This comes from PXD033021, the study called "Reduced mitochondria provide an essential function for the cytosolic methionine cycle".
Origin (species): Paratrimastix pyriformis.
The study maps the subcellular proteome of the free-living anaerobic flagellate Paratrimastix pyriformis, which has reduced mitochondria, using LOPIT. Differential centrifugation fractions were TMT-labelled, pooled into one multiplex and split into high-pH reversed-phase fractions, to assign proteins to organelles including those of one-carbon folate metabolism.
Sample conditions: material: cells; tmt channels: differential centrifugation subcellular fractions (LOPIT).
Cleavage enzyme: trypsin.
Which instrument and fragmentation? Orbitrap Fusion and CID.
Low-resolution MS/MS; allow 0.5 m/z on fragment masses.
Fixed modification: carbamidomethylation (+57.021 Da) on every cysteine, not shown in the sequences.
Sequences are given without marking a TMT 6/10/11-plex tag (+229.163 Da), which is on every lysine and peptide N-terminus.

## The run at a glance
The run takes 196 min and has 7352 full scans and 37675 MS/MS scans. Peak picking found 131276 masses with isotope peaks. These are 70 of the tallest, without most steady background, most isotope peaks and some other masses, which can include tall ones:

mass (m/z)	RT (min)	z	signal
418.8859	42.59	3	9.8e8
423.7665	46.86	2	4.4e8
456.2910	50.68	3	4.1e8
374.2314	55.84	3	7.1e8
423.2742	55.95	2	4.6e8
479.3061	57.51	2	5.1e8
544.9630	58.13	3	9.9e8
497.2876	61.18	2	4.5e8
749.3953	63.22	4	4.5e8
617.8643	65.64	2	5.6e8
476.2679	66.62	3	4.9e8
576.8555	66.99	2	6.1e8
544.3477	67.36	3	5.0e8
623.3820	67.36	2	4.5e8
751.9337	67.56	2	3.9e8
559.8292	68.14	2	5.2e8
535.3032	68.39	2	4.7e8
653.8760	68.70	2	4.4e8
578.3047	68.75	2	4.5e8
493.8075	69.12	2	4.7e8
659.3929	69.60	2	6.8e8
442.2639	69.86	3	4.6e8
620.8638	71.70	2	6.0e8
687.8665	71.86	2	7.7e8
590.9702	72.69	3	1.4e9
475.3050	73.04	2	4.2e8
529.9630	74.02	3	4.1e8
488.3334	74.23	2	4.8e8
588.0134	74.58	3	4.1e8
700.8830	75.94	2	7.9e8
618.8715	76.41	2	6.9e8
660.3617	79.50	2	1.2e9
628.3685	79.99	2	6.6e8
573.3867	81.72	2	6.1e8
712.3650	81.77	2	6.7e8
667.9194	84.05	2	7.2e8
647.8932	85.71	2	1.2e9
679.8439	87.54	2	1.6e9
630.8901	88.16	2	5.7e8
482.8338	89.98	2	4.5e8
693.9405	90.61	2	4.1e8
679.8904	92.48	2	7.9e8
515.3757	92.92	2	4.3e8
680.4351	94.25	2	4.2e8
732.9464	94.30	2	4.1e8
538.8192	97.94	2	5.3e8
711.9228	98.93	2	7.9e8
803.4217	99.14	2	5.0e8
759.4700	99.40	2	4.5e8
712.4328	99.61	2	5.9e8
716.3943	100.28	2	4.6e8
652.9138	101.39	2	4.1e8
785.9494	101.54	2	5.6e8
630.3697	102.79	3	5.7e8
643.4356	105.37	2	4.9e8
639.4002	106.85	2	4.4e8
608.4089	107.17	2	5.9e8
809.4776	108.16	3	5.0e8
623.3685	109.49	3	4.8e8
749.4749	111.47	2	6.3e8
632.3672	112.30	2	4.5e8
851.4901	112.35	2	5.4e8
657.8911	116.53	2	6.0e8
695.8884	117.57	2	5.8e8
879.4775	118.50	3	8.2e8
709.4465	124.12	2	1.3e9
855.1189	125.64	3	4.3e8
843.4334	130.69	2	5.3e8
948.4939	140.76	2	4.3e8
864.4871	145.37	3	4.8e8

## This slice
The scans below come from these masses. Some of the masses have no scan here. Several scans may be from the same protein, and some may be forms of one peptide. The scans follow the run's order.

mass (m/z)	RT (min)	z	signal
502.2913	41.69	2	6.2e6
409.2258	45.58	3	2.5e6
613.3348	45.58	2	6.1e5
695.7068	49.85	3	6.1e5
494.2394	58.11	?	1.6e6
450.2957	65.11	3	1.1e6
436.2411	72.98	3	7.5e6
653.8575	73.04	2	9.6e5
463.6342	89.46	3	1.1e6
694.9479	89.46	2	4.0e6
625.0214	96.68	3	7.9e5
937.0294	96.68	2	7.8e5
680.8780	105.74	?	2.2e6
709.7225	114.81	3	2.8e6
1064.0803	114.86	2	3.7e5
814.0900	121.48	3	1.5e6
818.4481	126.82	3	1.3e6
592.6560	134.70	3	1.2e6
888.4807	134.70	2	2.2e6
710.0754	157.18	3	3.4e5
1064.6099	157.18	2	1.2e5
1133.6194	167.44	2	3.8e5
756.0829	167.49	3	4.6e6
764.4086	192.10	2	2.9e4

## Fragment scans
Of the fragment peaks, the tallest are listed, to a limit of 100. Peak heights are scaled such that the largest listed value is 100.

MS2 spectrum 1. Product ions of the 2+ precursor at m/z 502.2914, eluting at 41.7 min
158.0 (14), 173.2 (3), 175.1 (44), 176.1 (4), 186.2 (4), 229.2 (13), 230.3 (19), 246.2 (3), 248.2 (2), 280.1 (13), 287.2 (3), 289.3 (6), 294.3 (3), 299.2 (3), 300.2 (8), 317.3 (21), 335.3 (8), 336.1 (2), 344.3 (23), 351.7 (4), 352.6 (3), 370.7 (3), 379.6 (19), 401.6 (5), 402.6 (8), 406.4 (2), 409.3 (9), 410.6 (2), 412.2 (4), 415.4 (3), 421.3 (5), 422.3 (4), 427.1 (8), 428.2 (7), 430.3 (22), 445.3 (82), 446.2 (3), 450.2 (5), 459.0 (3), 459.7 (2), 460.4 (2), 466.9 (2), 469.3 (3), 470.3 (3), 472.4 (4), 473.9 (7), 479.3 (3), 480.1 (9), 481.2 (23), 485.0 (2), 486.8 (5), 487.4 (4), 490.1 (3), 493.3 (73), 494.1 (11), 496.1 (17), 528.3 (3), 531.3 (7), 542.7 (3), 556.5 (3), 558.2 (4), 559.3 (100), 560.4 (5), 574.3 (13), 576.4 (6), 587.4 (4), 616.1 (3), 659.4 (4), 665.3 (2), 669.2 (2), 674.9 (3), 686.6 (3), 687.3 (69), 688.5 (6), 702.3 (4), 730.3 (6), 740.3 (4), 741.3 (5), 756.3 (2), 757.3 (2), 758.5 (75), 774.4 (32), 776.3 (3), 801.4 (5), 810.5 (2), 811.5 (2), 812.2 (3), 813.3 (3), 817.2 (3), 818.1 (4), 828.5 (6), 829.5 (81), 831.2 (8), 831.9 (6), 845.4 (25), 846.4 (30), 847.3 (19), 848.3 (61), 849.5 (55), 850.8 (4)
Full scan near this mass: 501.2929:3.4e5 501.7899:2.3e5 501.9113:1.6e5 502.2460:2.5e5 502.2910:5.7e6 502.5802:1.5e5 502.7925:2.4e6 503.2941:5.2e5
Suggested sequence: SLEQAAR
ID confidence: 90%
Source protein: Signal recognition particle subunit SRP72 (PAPYR_2409, A0ABQ8UQB0)
Ion assignments:
158.0: y1-17
175.1: y1
229.2: y2-17
246.2: y2
289.3: a1
299.2: y3-18
300.2: y3-17
317.3: b1 or y3
344.3: y6(2+)
412.2: b2-18
430.3: b2
445.3: y4
446.2: y4 iso1
493.3: parent-18(2+)
559.3: b3
560.4: b3 iso1
574.3: y5
687.3: y6
688.5: y6 iso1
758.5: b5
829.5: b6

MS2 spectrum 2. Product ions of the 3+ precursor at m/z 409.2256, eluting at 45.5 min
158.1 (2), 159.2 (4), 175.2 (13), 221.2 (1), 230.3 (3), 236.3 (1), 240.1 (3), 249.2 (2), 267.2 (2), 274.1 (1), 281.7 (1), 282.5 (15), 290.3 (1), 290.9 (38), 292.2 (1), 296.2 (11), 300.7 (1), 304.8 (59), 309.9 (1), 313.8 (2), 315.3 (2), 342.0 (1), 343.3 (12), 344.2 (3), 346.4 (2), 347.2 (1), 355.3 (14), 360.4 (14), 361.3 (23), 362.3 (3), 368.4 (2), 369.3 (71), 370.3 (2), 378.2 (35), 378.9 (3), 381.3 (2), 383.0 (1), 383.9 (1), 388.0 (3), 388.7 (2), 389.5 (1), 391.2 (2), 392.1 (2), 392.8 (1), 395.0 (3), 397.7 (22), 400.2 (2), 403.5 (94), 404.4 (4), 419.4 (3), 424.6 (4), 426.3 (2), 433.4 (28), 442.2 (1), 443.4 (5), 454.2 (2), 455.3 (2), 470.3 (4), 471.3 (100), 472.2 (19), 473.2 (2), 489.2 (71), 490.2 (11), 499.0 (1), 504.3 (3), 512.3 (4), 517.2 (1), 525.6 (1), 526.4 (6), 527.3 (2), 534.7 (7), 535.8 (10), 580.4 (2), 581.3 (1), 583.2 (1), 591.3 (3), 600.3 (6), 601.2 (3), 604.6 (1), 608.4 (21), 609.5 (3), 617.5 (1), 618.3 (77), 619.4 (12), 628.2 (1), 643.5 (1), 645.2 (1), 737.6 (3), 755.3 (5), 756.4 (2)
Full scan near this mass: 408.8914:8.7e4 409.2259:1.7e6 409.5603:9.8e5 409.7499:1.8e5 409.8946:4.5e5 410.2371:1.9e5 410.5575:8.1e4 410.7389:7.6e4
Suggested sequence: LQHEQWR
ID confidence: 99%
Source protein: Signal recognition particle subunit SRP72 (PAPYR_2409, A0ABQ8UQB0)
Ion assignments:
158.1: y1-17
159.2: immonium W
175.2: y1
304.8: b3(2+)
315.3: a1
343.3: b1
360.4: b4-18(2+)
361.3: y2
362.3: y2 iso1
369.3: b4(2+)
378.2: y5(2+)
403.5: parent-18(3+)
433.4: b5(2+) or y6-18(2+)
443.4: a2
471.3: b2
489.2: y3
490.2: y3 iso1
526.4: b6(2+)
580.4: a3
600.3: y4-18
608.4: b3
609.5: b3 iso1
618.3: y4
619.4: y4 iso1
755.3: y5
756.4: y5 iso1

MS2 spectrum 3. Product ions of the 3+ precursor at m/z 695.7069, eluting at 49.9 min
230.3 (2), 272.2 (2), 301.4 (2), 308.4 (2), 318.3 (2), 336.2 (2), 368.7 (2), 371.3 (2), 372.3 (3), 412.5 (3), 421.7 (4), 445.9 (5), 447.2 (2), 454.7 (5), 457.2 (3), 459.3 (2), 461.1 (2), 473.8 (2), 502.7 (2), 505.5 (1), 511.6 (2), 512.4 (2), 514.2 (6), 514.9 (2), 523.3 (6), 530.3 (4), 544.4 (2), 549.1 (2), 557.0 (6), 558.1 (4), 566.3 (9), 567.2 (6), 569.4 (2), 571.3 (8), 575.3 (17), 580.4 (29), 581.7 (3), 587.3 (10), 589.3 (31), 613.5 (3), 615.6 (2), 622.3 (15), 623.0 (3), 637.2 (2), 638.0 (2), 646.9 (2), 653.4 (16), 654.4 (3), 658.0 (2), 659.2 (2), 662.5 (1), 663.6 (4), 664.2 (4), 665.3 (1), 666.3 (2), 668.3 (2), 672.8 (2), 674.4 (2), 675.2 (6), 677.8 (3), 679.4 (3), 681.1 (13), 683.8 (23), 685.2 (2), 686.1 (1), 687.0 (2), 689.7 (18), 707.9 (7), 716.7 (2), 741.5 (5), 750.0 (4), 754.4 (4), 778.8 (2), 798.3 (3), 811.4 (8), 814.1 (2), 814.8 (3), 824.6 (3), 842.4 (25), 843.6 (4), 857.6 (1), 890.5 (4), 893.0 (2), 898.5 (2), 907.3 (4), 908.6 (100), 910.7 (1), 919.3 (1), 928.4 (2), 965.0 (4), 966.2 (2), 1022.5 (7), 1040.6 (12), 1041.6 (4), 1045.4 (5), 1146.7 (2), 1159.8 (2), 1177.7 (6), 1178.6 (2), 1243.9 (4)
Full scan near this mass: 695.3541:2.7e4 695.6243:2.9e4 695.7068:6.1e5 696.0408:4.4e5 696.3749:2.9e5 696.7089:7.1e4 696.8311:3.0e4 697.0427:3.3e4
Suggested sequence: AASAGPGTPTHPGTPVGQPR
ID confidence: 99%
Source protein: Uncharacterized protein (PAPYR_4138, A0ABQ8UKK4)
Ion assignments:
272.2: y2
372.3: b2
457.2: y4
523.3: y10(2+)
530.3: b4
566.3: y18-18(3+) or y18-17(3+)
580.4: b11-18(2+)
587.3: b5
589.3: b11(2+)
622.3: y12(2+)
638.0: b12(2+)
653.4: y6
654.4: y6 iso1
689.7: parent-18(3+)
750.0: y15(2+)
754.4: y7
811.4: y8
814.1: y17(2+)
842.4: b8
890.5: y9-18
908.6: y9
1022.5: b10-18
1040.6: b10
1041.6: b10 iso1
1146.7: y11
1177.7: b11
1178.6: b11 iso1

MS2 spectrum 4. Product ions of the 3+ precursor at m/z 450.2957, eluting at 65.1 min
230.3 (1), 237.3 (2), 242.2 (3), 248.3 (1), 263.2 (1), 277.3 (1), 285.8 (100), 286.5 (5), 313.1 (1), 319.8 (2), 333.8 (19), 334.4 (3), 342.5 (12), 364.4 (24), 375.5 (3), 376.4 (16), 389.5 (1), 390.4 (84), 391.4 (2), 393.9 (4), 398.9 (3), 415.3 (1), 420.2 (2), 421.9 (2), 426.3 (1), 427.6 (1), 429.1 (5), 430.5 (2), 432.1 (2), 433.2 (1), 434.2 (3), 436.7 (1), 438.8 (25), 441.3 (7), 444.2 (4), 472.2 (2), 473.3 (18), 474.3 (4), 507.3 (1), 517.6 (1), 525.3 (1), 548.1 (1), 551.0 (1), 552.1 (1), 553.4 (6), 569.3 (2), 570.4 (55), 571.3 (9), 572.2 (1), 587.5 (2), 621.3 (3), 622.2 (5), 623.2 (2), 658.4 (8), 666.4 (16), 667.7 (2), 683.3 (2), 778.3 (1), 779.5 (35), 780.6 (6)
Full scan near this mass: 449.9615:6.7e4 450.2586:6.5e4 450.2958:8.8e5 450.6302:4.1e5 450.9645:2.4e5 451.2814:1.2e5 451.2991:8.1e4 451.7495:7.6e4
Suggested sequence: HSVILPPK
ID confidence: 99%
Source protein: Ornithine cyclodeaminase (PAPYR_8564, A0ABQ8UAD1)
Ion assignments:
285.8: y3(2+)
333.8: b4(2+)
342.5: y4(2+)
376.4: y1
390.4: b5(2+)
398.9: y5(2+)
438.8: b6(2+)
473.3: y2
474.3: y2 iso1
570.4: y3
571.3: y3 iso1
666.4: b4
779.5: b5
780.6: b5 iso1

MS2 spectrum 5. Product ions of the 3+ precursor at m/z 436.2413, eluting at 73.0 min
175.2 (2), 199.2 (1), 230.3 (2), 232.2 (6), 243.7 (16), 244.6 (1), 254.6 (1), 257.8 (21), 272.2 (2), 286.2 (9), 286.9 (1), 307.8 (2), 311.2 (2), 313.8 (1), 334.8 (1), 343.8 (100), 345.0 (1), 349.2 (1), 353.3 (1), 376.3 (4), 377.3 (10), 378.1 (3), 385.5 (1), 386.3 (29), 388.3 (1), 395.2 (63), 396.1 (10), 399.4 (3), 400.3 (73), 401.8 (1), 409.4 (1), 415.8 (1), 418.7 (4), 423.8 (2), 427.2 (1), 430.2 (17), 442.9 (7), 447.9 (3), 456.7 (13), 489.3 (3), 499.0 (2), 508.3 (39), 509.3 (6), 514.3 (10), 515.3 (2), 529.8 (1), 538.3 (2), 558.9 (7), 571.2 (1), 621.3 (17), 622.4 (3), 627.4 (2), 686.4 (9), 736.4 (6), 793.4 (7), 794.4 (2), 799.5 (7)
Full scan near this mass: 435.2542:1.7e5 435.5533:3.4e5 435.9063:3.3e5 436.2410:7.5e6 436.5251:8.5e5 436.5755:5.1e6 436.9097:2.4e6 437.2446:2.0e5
Suggested sequence: FHGDLIYGR
ID confidence: 99%
Source protein: Profilin (PAPYR_8254, A0ABQ8UGI4)
Ion assignments:
232.2: y2
257.8: b2(2+)
286.2: b3(2+)
343.8: b4(2+)
377.3: b1
378.1: b1 iso1
395.2: y3
396.1: y3 iso1
400.3: b5(2+)
430.2: parent-18(3+)
447.9: b6-18(2+)
456.7: b6(2+) or y8-18(2+)
508.3: y4
509.3: y4 iso1
514.3: b2
515.3: b2 iso1
621.3: y5
622.4: y5 iso1
686.4: b4
736.4: y6
793.4: y7
794.4: y7 iso1
799.5: b5

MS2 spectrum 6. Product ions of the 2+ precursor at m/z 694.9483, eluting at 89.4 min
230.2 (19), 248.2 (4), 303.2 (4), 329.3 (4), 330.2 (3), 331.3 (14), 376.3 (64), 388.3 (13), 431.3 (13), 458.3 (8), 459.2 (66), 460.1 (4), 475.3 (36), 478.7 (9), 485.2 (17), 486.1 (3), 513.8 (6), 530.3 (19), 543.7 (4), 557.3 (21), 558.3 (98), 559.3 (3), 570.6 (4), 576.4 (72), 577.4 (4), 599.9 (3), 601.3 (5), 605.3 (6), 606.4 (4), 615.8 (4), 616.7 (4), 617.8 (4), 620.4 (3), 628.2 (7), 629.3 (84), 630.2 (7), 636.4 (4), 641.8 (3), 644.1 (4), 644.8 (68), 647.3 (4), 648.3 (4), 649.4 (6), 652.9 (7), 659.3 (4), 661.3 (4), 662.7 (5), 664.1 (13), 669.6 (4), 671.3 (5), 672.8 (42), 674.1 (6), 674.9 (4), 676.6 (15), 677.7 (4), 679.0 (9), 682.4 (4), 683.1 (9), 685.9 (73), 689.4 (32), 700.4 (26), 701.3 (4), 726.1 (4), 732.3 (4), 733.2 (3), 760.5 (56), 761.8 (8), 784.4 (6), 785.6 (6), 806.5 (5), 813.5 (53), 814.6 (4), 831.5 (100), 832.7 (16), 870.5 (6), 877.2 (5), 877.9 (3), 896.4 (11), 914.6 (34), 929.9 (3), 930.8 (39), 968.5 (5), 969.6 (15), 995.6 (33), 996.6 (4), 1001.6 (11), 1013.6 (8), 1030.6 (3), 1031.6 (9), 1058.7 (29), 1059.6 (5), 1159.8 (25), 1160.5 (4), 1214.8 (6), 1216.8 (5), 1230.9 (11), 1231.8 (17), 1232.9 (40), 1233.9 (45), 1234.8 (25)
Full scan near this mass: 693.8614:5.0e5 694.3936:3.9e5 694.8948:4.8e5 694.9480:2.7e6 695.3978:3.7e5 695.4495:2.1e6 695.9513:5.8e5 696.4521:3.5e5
Suggested sequence: TGAVAALTVK
ID confidence: 99%
Source protein: Ornithine cyclodeaminase (PAPYR_8564, A0ABQ8UAD1)
Ion assignments:
303.2: a1
331.3: b1
376.3: y1
388.3: b2
431.3: a3
458.3: y2-17
459.2: b3
460.1: b3 iso1
475.3: y2
530.3: a4
558.3: b4
576.4: y3
577.4: y3 iso1
601.3: a5
629.3: b5
630.2: b5 iso1
682.4: b6-18
685.9: parent-18(2+)
689.4: y4
700.4: b6
701.3: b6 iso1
760.5: y5
813.5: b7
831.5: y6
896.4: b8-18
914.6: b8
930.8: y7
995.6: b9-18
996.6: b9-18 iso1
1001.6: y8
1013.6: b9
1058.7: y9
1059.6: y9 iso1

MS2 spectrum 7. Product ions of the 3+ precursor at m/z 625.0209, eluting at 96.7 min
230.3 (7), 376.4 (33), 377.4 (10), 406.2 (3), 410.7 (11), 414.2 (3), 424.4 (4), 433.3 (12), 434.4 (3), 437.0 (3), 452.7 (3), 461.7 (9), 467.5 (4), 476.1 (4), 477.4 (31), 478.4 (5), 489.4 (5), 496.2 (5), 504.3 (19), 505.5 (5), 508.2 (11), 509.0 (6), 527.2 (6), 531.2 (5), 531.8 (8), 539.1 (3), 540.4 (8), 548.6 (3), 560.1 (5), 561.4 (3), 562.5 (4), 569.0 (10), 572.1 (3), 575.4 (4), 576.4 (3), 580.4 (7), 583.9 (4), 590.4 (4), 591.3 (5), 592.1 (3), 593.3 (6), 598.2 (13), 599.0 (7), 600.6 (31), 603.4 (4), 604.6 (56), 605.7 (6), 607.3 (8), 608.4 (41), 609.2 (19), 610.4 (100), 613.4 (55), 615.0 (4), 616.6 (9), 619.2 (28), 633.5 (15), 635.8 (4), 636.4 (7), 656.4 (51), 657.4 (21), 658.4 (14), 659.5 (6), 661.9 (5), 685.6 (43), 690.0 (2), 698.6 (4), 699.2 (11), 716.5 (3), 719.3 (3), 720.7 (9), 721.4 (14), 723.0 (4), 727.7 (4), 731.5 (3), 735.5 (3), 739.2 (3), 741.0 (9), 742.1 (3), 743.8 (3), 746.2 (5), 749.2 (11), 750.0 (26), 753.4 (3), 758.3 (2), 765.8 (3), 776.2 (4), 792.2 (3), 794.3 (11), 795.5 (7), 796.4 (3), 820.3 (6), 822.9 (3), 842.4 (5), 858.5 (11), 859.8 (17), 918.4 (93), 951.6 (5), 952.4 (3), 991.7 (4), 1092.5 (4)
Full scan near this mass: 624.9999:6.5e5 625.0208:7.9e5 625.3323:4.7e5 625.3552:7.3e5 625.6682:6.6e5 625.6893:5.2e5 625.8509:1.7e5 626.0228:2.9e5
Suggested sequence: AIIEPPTQGEMTK
ID confidence: 98%
Source protein: Uncharacterized protein (PAPYR_4138, A0ABQ8UKK4)
Ion assignments:
376.4: y1
377.4: y1 iso1
414.2: b2
461.7: y6(2+)
477.4: y2
478.4: y2 iso1
569.0: b9(2+)
608.4: y3
609.2: y3 iso1
619.2: parent-18(3+)
633.5: b10(2+)
656.4: b4
657.4: b4 iso1
699.2: b11(2+)
721.4: y11-18(2+)
753.4: b5
794.3: y5
951.6: b7
952.4: b7 iso1

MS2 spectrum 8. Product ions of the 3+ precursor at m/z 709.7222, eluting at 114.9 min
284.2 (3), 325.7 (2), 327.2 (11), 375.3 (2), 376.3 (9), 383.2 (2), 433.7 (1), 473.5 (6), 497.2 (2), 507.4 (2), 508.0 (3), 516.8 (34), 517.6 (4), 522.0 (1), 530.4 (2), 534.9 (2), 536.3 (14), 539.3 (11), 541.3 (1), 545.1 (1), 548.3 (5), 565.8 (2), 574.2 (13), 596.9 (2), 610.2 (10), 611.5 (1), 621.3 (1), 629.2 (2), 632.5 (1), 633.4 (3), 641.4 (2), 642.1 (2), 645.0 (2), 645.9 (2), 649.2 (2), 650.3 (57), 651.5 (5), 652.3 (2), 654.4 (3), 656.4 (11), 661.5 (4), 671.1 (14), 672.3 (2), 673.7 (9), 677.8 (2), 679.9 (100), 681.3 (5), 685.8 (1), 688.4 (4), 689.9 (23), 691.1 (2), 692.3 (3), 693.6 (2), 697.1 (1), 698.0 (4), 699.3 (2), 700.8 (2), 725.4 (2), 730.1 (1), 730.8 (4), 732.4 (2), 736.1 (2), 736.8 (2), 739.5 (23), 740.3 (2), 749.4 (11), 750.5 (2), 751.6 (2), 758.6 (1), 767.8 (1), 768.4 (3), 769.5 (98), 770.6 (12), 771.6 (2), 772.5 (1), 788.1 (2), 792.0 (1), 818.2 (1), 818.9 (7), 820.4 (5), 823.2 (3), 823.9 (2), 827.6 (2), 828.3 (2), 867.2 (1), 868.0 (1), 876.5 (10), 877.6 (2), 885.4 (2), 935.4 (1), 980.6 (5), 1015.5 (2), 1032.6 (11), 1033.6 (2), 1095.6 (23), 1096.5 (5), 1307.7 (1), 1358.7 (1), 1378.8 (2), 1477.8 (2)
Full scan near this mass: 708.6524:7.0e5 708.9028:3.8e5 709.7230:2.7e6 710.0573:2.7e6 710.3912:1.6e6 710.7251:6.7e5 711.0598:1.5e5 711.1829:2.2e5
Suggested sequence: ILAEIPNDPDAVNCK
ID confidence: 99%
Source protein: Signal recognition particle subunit SRP72 (PAPYR_2409, A0ABQ8UQB0)
Ion assignments:
325.7: y3(2+)
375.3: y4(2+)
376.3: y1
516.8: y7(2+)
536.3: y2
539.3: b8-18(2+)
548.3: b8(2+)
574.2: y8(2+)
633.4: y3-17
650.3: y3
651.5: y3 iso1
654.4: b10(2+)
656.4: b4
671.1: y10-18(2+)
679.9: y10(2+)
689.9: b11(2+)
739.5: b12(2+)
749.4: y4
750.5: y4 iso1
769.5: b5
770.6: b5 iso1
820.4: y5
876.5: b14(2+)
980.6: b7
1015.5: y7-17
1032.6: y7
1033.6: y7 iso1
1095.6: b8
1096.5: b8 iso1
1378.8: b11

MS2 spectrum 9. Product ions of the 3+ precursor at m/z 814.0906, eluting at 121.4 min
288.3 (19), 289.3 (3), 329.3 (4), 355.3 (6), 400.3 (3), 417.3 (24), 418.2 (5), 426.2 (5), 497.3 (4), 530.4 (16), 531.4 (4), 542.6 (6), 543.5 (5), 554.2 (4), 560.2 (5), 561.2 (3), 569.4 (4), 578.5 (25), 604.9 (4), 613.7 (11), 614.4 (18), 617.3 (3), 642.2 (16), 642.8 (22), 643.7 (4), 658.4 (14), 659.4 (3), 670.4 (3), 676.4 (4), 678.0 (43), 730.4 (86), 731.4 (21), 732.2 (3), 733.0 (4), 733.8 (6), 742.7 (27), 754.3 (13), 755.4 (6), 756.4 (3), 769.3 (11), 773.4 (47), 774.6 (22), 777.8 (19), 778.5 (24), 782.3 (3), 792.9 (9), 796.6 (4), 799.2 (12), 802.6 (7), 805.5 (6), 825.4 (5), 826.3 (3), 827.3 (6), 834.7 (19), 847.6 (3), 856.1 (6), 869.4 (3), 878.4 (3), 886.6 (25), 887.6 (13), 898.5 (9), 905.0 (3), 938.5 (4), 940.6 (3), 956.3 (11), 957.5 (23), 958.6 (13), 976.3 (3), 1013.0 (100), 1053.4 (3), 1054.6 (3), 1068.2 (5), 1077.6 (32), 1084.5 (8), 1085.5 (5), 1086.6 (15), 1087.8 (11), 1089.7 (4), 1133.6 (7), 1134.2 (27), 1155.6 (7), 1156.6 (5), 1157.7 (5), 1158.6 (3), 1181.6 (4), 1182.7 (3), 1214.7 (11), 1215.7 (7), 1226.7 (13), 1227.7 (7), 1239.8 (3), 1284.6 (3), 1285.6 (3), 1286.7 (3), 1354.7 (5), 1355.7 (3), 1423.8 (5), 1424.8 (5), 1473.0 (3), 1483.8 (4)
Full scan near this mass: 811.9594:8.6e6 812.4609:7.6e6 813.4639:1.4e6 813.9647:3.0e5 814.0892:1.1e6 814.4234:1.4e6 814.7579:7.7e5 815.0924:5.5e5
Suggested sequence: DSQGLPAGEAAGAEAIDQLELR
ID confidence: 99%
Source protein: Signal recognition particle subunit SRP72 (PAPYR_2409, A0ABQ8UQB0)
Ion assignments:
288.3: y2
417.3: y3
418.2: y3 iso1
530.4: y4
531.4: y4 iso1
560.2: b3
578.5: b10(2+)
613.7: b11(2+)
617.3: b4
642.2: b12(2+)
658.4: y5
659.4: y5 iso1
678.0: b13(2+)
730.4: b5
731.4: b5 iso1
742.7: b14(2+)
773.4: y6
774.6: y6 iso1
777.8: b15(2+)
834.7: b16(2+)
856.1: y17(2+)
886.6: y7
887.6: y7 iso1
898.5: b7
938.5: b8-17
956.3: b18(2+)
957.5: y8
958.6: y8 iso1
1084.5: b9
1085.5: b9 iso1
1086.6: y9
1155.6: b10
1156.6: b10 iso1
1214.7: y11
1215.7: y11 iso1
1226.7: b11
1227.7: b11 iso1
1285.6: y12
1354.7: b13
1355.7: b13 iso1
1483.8: b14

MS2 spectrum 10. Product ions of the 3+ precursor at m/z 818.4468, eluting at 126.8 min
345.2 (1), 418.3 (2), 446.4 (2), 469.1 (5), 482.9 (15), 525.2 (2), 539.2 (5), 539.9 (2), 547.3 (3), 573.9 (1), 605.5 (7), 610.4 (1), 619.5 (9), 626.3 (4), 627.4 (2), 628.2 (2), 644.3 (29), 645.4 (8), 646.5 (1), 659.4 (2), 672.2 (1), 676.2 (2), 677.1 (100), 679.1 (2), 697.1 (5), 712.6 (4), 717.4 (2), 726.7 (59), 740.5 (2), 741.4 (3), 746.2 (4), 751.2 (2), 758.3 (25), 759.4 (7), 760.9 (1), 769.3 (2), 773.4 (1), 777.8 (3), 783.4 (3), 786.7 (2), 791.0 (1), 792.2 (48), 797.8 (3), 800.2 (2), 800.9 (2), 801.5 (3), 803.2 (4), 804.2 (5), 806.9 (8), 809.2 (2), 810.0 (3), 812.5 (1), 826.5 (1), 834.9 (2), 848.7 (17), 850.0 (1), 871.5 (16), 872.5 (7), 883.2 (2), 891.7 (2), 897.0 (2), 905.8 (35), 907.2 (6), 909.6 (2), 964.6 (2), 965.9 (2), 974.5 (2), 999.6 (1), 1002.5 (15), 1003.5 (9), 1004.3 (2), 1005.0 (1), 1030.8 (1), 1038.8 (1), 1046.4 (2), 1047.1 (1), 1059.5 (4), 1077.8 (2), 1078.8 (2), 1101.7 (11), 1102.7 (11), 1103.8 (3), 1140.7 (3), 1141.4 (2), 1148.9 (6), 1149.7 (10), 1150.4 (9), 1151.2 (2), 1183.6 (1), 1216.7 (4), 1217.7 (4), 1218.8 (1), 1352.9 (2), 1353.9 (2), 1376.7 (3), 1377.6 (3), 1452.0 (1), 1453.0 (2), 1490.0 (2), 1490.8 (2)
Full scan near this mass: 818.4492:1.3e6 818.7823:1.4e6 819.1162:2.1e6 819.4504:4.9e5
Suggested sequence: KFTELCDVMLNPTTLGR
ID confidence: 99%
Source protein: Ornithine cyclodeaminase (PAPYR_8564, A0ABQ8UAD1)
Ion assignments:
418.3: b3(2+)
446.4: y4
482.9: b4(2+)
547.3: y5
619.5: b6(2+)
626.3: y6-18
627.4: y6-18 iso1
644.3: y6
645.4: y6 iso1
677.1: b7(2+)
726.7: b8(2+)
741.4: y7-17
758.3: y7
759.4: y7 iso1
792.2: b9(2+)
800.9: y14-18(2+)
810.0: y14(2+)
848.7: b10(2+)
871.5: y8
872.5: y8 iso1
905.8: b11(2+)
964.6: b4
1002.5: y9
1003.5: y9 iso1
1077.8: b5
1078.8: b5 iso1
1101.7: y10
1102.7: b15-18(2+)
1216.7: y11
1376.7: y12
1377.6: y12 iso1

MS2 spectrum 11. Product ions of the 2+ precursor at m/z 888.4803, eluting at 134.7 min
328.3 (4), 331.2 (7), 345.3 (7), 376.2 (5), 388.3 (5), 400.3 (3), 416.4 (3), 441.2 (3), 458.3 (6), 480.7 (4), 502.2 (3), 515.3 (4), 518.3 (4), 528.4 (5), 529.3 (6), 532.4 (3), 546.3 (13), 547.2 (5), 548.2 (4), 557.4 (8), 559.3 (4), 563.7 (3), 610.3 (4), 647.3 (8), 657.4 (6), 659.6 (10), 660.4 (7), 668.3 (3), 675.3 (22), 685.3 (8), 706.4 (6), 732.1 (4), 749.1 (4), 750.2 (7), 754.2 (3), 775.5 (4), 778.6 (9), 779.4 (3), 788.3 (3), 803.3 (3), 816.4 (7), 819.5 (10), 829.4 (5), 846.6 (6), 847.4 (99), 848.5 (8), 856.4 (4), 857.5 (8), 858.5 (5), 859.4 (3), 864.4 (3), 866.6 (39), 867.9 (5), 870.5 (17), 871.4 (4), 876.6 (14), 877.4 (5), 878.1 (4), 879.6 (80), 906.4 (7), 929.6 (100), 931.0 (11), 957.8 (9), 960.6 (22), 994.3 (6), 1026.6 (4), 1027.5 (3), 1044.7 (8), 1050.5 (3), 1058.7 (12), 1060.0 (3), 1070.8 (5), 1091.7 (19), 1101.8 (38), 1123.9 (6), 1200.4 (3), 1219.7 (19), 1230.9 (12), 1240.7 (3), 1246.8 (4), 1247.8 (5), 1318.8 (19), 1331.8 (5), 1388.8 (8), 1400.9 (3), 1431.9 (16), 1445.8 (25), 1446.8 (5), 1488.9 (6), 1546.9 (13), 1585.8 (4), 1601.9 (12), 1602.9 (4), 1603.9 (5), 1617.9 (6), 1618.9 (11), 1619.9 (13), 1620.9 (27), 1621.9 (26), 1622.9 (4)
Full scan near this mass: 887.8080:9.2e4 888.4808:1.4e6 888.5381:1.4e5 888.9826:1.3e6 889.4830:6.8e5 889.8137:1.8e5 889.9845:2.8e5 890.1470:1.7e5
Suggested sequence: TGGTEGDLMQVLGLR
ID confidence: 99%
Source protein: Uncharacterized protein (PAPYR_4138, A0ABQ8UKK4)
Ion assignments:
328.3: y3-17
331.2: b1
345.3: y3
388.3: b2
458.3: y4
528.4: b4-18
546.3: b4
547.2: b4 iso1
557.4: y5
647.3: a5
657.4: b5-18
675.3: b5
819.5: a7
847.4: b7
848.5: b7 iso1
879.6: parent-18(2+)
929.6: y8
960.6: b8
1044.7: y9
1091.7: b9
1101.8: y10
1219.7: b10
1230.9: y11
1318.8: b11
1331.8: y12
1388.8: y13
1431.9: b12
1445.8: y14
1446.8: y14 iso1
1488.9: b13
1601.9: b14
1602.9: b14 iso1

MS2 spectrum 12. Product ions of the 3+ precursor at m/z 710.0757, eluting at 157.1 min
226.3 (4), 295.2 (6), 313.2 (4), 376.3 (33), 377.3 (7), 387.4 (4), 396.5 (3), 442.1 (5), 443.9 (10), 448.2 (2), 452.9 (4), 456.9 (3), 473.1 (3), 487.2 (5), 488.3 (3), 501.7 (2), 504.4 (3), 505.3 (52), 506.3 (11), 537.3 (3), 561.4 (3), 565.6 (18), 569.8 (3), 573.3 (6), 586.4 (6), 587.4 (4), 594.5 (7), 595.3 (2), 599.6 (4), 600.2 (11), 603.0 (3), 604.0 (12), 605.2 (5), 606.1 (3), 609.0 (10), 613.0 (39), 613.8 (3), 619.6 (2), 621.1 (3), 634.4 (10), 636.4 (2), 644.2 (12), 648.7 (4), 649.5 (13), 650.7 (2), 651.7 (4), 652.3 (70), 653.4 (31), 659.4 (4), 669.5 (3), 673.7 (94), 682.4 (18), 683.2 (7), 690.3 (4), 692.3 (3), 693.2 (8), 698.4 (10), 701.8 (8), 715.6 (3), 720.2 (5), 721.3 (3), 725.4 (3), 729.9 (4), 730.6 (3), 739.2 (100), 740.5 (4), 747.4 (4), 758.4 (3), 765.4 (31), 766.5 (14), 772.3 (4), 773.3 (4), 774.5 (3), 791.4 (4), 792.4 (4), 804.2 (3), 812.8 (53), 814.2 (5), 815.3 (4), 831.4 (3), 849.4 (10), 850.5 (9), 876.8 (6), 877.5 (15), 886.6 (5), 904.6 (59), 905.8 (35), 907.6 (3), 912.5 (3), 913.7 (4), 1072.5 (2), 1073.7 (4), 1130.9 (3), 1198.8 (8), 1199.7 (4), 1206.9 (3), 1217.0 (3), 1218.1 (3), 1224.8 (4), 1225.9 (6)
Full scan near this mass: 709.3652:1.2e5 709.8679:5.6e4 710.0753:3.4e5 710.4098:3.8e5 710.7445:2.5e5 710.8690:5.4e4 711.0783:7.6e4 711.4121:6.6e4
Suggested sequence: AFIETLPAGSFLFEK
ID confidence: 99%
Source protein: Signal recognition particle subunit SRP72 (PAPYR_2409, A0ABQ8UQB0)
Ion assignments:
376.3: y1
377.3: y1 iso1
505.3: y2
506.3: y2 iso1
561.4: b3
565.6: b9(2+)
604.0: y9-18(2+)
609.0: b10(2+)
613.0: y9(2+)
634.4: y3-18
652.3: y3
653.4: y3 iso1
669.5: y10(2+)
673.7: b11-18(2+)
682.4: b11(2+)
690.3: b4
739.2: b12(2+)
765.4: y4
766.5: y4 iso1
791.4: b5
812.8: b13(2+)
904.6: b6
912.5: y5
1198.8: b10-18
1199.7: b10-18 iso1

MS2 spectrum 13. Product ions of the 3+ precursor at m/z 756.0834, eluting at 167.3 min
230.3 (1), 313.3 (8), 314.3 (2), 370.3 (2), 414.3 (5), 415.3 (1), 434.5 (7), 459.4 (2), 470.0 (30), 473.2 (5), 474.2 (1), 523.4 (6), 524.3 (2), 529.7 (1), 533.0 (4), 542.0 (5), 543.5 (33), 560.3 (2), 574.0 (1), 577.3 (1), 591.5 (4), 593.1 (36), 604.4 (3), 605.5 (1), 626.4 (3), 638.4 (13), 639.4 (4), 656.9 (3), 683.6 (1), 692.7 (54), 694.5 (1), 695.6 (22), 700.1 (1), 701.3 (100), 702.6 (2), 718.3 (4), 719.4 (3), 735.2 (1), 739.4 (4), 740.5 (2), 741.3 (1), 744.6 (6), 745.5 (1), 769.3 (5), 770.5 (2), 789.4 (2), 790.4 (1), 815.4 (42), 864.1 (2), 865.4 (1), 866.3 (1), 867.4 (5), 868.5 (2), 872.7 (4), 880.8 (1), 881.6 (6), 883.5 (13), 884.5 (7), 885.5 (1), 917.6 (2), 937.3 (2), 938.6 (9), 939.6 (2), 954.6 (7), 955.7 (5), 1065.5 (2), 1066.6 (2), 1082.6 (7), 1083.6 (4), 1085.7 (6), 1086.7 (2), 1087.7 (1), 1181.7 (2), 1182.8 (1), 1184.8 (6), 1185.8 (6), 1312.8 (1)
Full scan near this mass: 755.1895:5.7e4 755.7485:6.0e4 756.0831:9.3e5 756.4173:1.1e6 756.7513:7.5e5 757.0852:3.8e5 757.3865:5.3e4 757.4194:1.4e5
Suggested sequence: AIPDLQAFVQANMDKF
ID confidence: 99%
Source protein: Profilin (PAPYR_8254, A0ABQ8UGI4)
Ion assignments:
414.3: b2
415.3: b2 iso1
470.0: b7(2+)
523.4: y2
524.3: y2 iso1
542.0: y7(2+)
543.5: b8(2+)
591.5: y8(2+)
593.1: b9(2+)
626.4: b4
638.4: y3
639.4: y3 iso1
656.9: b10(2+)
692.7: b11(2+)
739.4: b5
740.5: b5 iso1
815.4: b13(2+)
867.4: b6
868.5: b6 iso1
872.7: b14(2+)
883.5: y5
884.5: y5 iso1
938.6: b7
939.6: b7 iso1
954.6: y6
955.7: y6 iso1
1065.5: y7-17
1066.6: y7-17 iso1
1082.6: y7
1083.6: y7 iso1
1085.7: b8
1086.7: b8 iso1
1184.8: b9

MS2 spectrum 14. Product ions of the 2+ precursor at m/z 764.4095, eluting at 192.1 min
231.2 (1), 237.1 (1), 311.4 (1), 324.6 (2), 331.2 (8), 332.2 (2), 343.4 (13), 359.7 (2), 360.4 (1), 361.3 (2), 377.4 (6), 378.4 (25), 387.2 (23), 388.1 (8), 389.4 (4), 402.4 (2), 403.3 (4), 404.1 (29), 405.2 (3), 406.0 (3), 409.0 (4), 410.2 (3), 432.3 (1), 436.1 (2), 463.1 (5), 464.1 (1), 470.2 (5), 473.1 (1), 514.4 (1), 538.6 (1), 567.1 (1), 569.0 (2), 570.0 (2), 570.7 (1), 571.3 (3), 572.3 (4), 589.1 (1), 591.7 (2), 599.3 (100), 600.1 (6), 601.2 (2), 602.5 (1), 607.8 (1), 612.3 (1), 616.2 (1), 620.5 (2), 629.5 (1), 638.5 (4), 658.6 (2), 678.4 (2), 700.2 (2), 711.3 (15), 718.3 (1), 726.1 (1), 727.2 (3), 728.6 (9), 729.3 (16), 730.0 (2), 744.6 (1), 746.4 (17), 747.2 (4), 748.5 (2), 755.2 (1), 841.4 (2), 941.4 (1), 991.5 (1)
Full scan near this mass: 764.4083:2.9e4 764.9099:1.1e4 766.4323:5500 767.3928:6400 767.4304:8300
Suggested sequence: no peptide assigned

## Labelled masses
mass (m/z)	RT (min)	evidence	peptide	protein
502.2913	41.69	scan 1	SLEQAAR	Signal recognition particle subunit SRP72 (A0ABQ8UQB0)
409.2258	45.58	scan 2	LQHEQWR	Signal recognition particle subunit SRP72 (A0ABQ8UQB0)
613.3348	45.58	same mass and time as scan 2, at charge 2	LQHEQWR	Signal recognition particle subunit SRP72 (A0ABQ8UQB0)
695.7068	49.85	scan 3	AASAGPGTPTHPGTPVGQPR	Uncharacterized protein (A0ABQ8UKK4)
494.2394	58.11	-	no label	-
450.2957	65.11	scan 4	HSVILPPK	Ornithine cyclodeaminase (A0ABQ8UAD1)
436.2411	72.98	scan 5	FHGDLIYGR	Profilin (A0ABQ8UGI4)
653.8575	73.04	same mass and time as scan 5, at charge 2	FHGDLIYGR	Profilin (A0ABQ8UGI4)
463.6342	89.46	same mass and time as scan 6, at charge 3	TGAVAALTVK	Ornithine cyclodeaminase (A0ABQ8UAD1)
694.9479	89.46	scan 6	TGAVAALTVK	Ornithine cyclodeaminase (A0ABQ8UAD1)
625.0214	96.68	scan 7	AIIEPPTQGEMTK	Uncharacterized protein (A0ABQ8UKK4)
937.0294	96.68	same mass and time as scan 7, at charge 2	AIIEPPTQGEMTK	Uncharacterized protein (A0ABQ8UKK4)
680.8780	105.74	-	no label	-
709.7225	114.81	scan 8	ILAEIPNDPDAVNCK	Signal recognition particle subunit SRP72 (A0ABQ8UQB0)
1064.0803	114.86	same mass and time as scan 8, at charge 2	ILAEIPNDPDAVNCK	Signal recognition particle subunit SRP72 (A0ABQ8UQB0)
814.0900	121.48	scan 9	DSQGLPAGEAAGAEAIDQLELR	Signal recognition particle subunit SRP72 (A0ABQ8UQB0)
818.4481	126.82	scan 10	KFTELCDVMLNPTTLGR	Ornithine cyclodeaminase (A0ABQ8UAD1)
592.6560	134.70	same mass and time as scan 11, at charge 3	TGGTEGDLMQVLGLR	Uncharacterized protein (A0ABQ8UKK4)
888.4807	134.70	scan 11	TGGTEGDLMQVLGLR	Uncharacterized protein (A0ABQ8UKK4)
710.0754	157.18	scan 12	AFIETLPAGSFLFEK	Signal recognition particle subunit SRP72 (A0ABQ8UQB0)
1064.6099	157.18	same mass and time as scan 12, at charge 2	AFIETLPAGSFLFEK	Signal recognition particle subunit SRP72 (A0ABQ8UQB0)
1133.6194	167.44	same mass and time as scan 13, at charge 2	AIPDLQAFVQANMDKF	Profilin (A0ABQ8UGI4)
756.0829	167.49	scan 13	AIPDLQAFVQANMDKF	Profilin (A0ABQ8UGI4)
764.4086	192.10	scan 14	no label	-

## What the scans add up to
- Scans 1, 2, 8, 9 and 12: 5 peptides of Signal recognition particle subunit SRP72 (PAPYR_2409, A0ABQ8UQB0). These scans cover residues 35-49, 64-78, 388-394, 461-467 and 505-526 of its 685 residues.
- Scans 3, 7 and 11: 3 peptides of Uncharacterized protein (PAPYR_4138, A0ABQ8UKK4). These scans cover residues 796-808, 891-905 and 997-1016 of its 1290 residues.
- Scans 4, 6 and 10: 3 peptides of Ornithine cyclodeaminase (PAPYR_8564, A0ABQ8UAD1). These scans cover residues 48-55, 120-129 and 266-282 of its 330 residues.
- Scans 5 and 13: 2 peptides of Profilin (PAPYR_8254, A0ABQ8UGI4). These scans cover residues 73-81 and 119-134 of its 134 residues.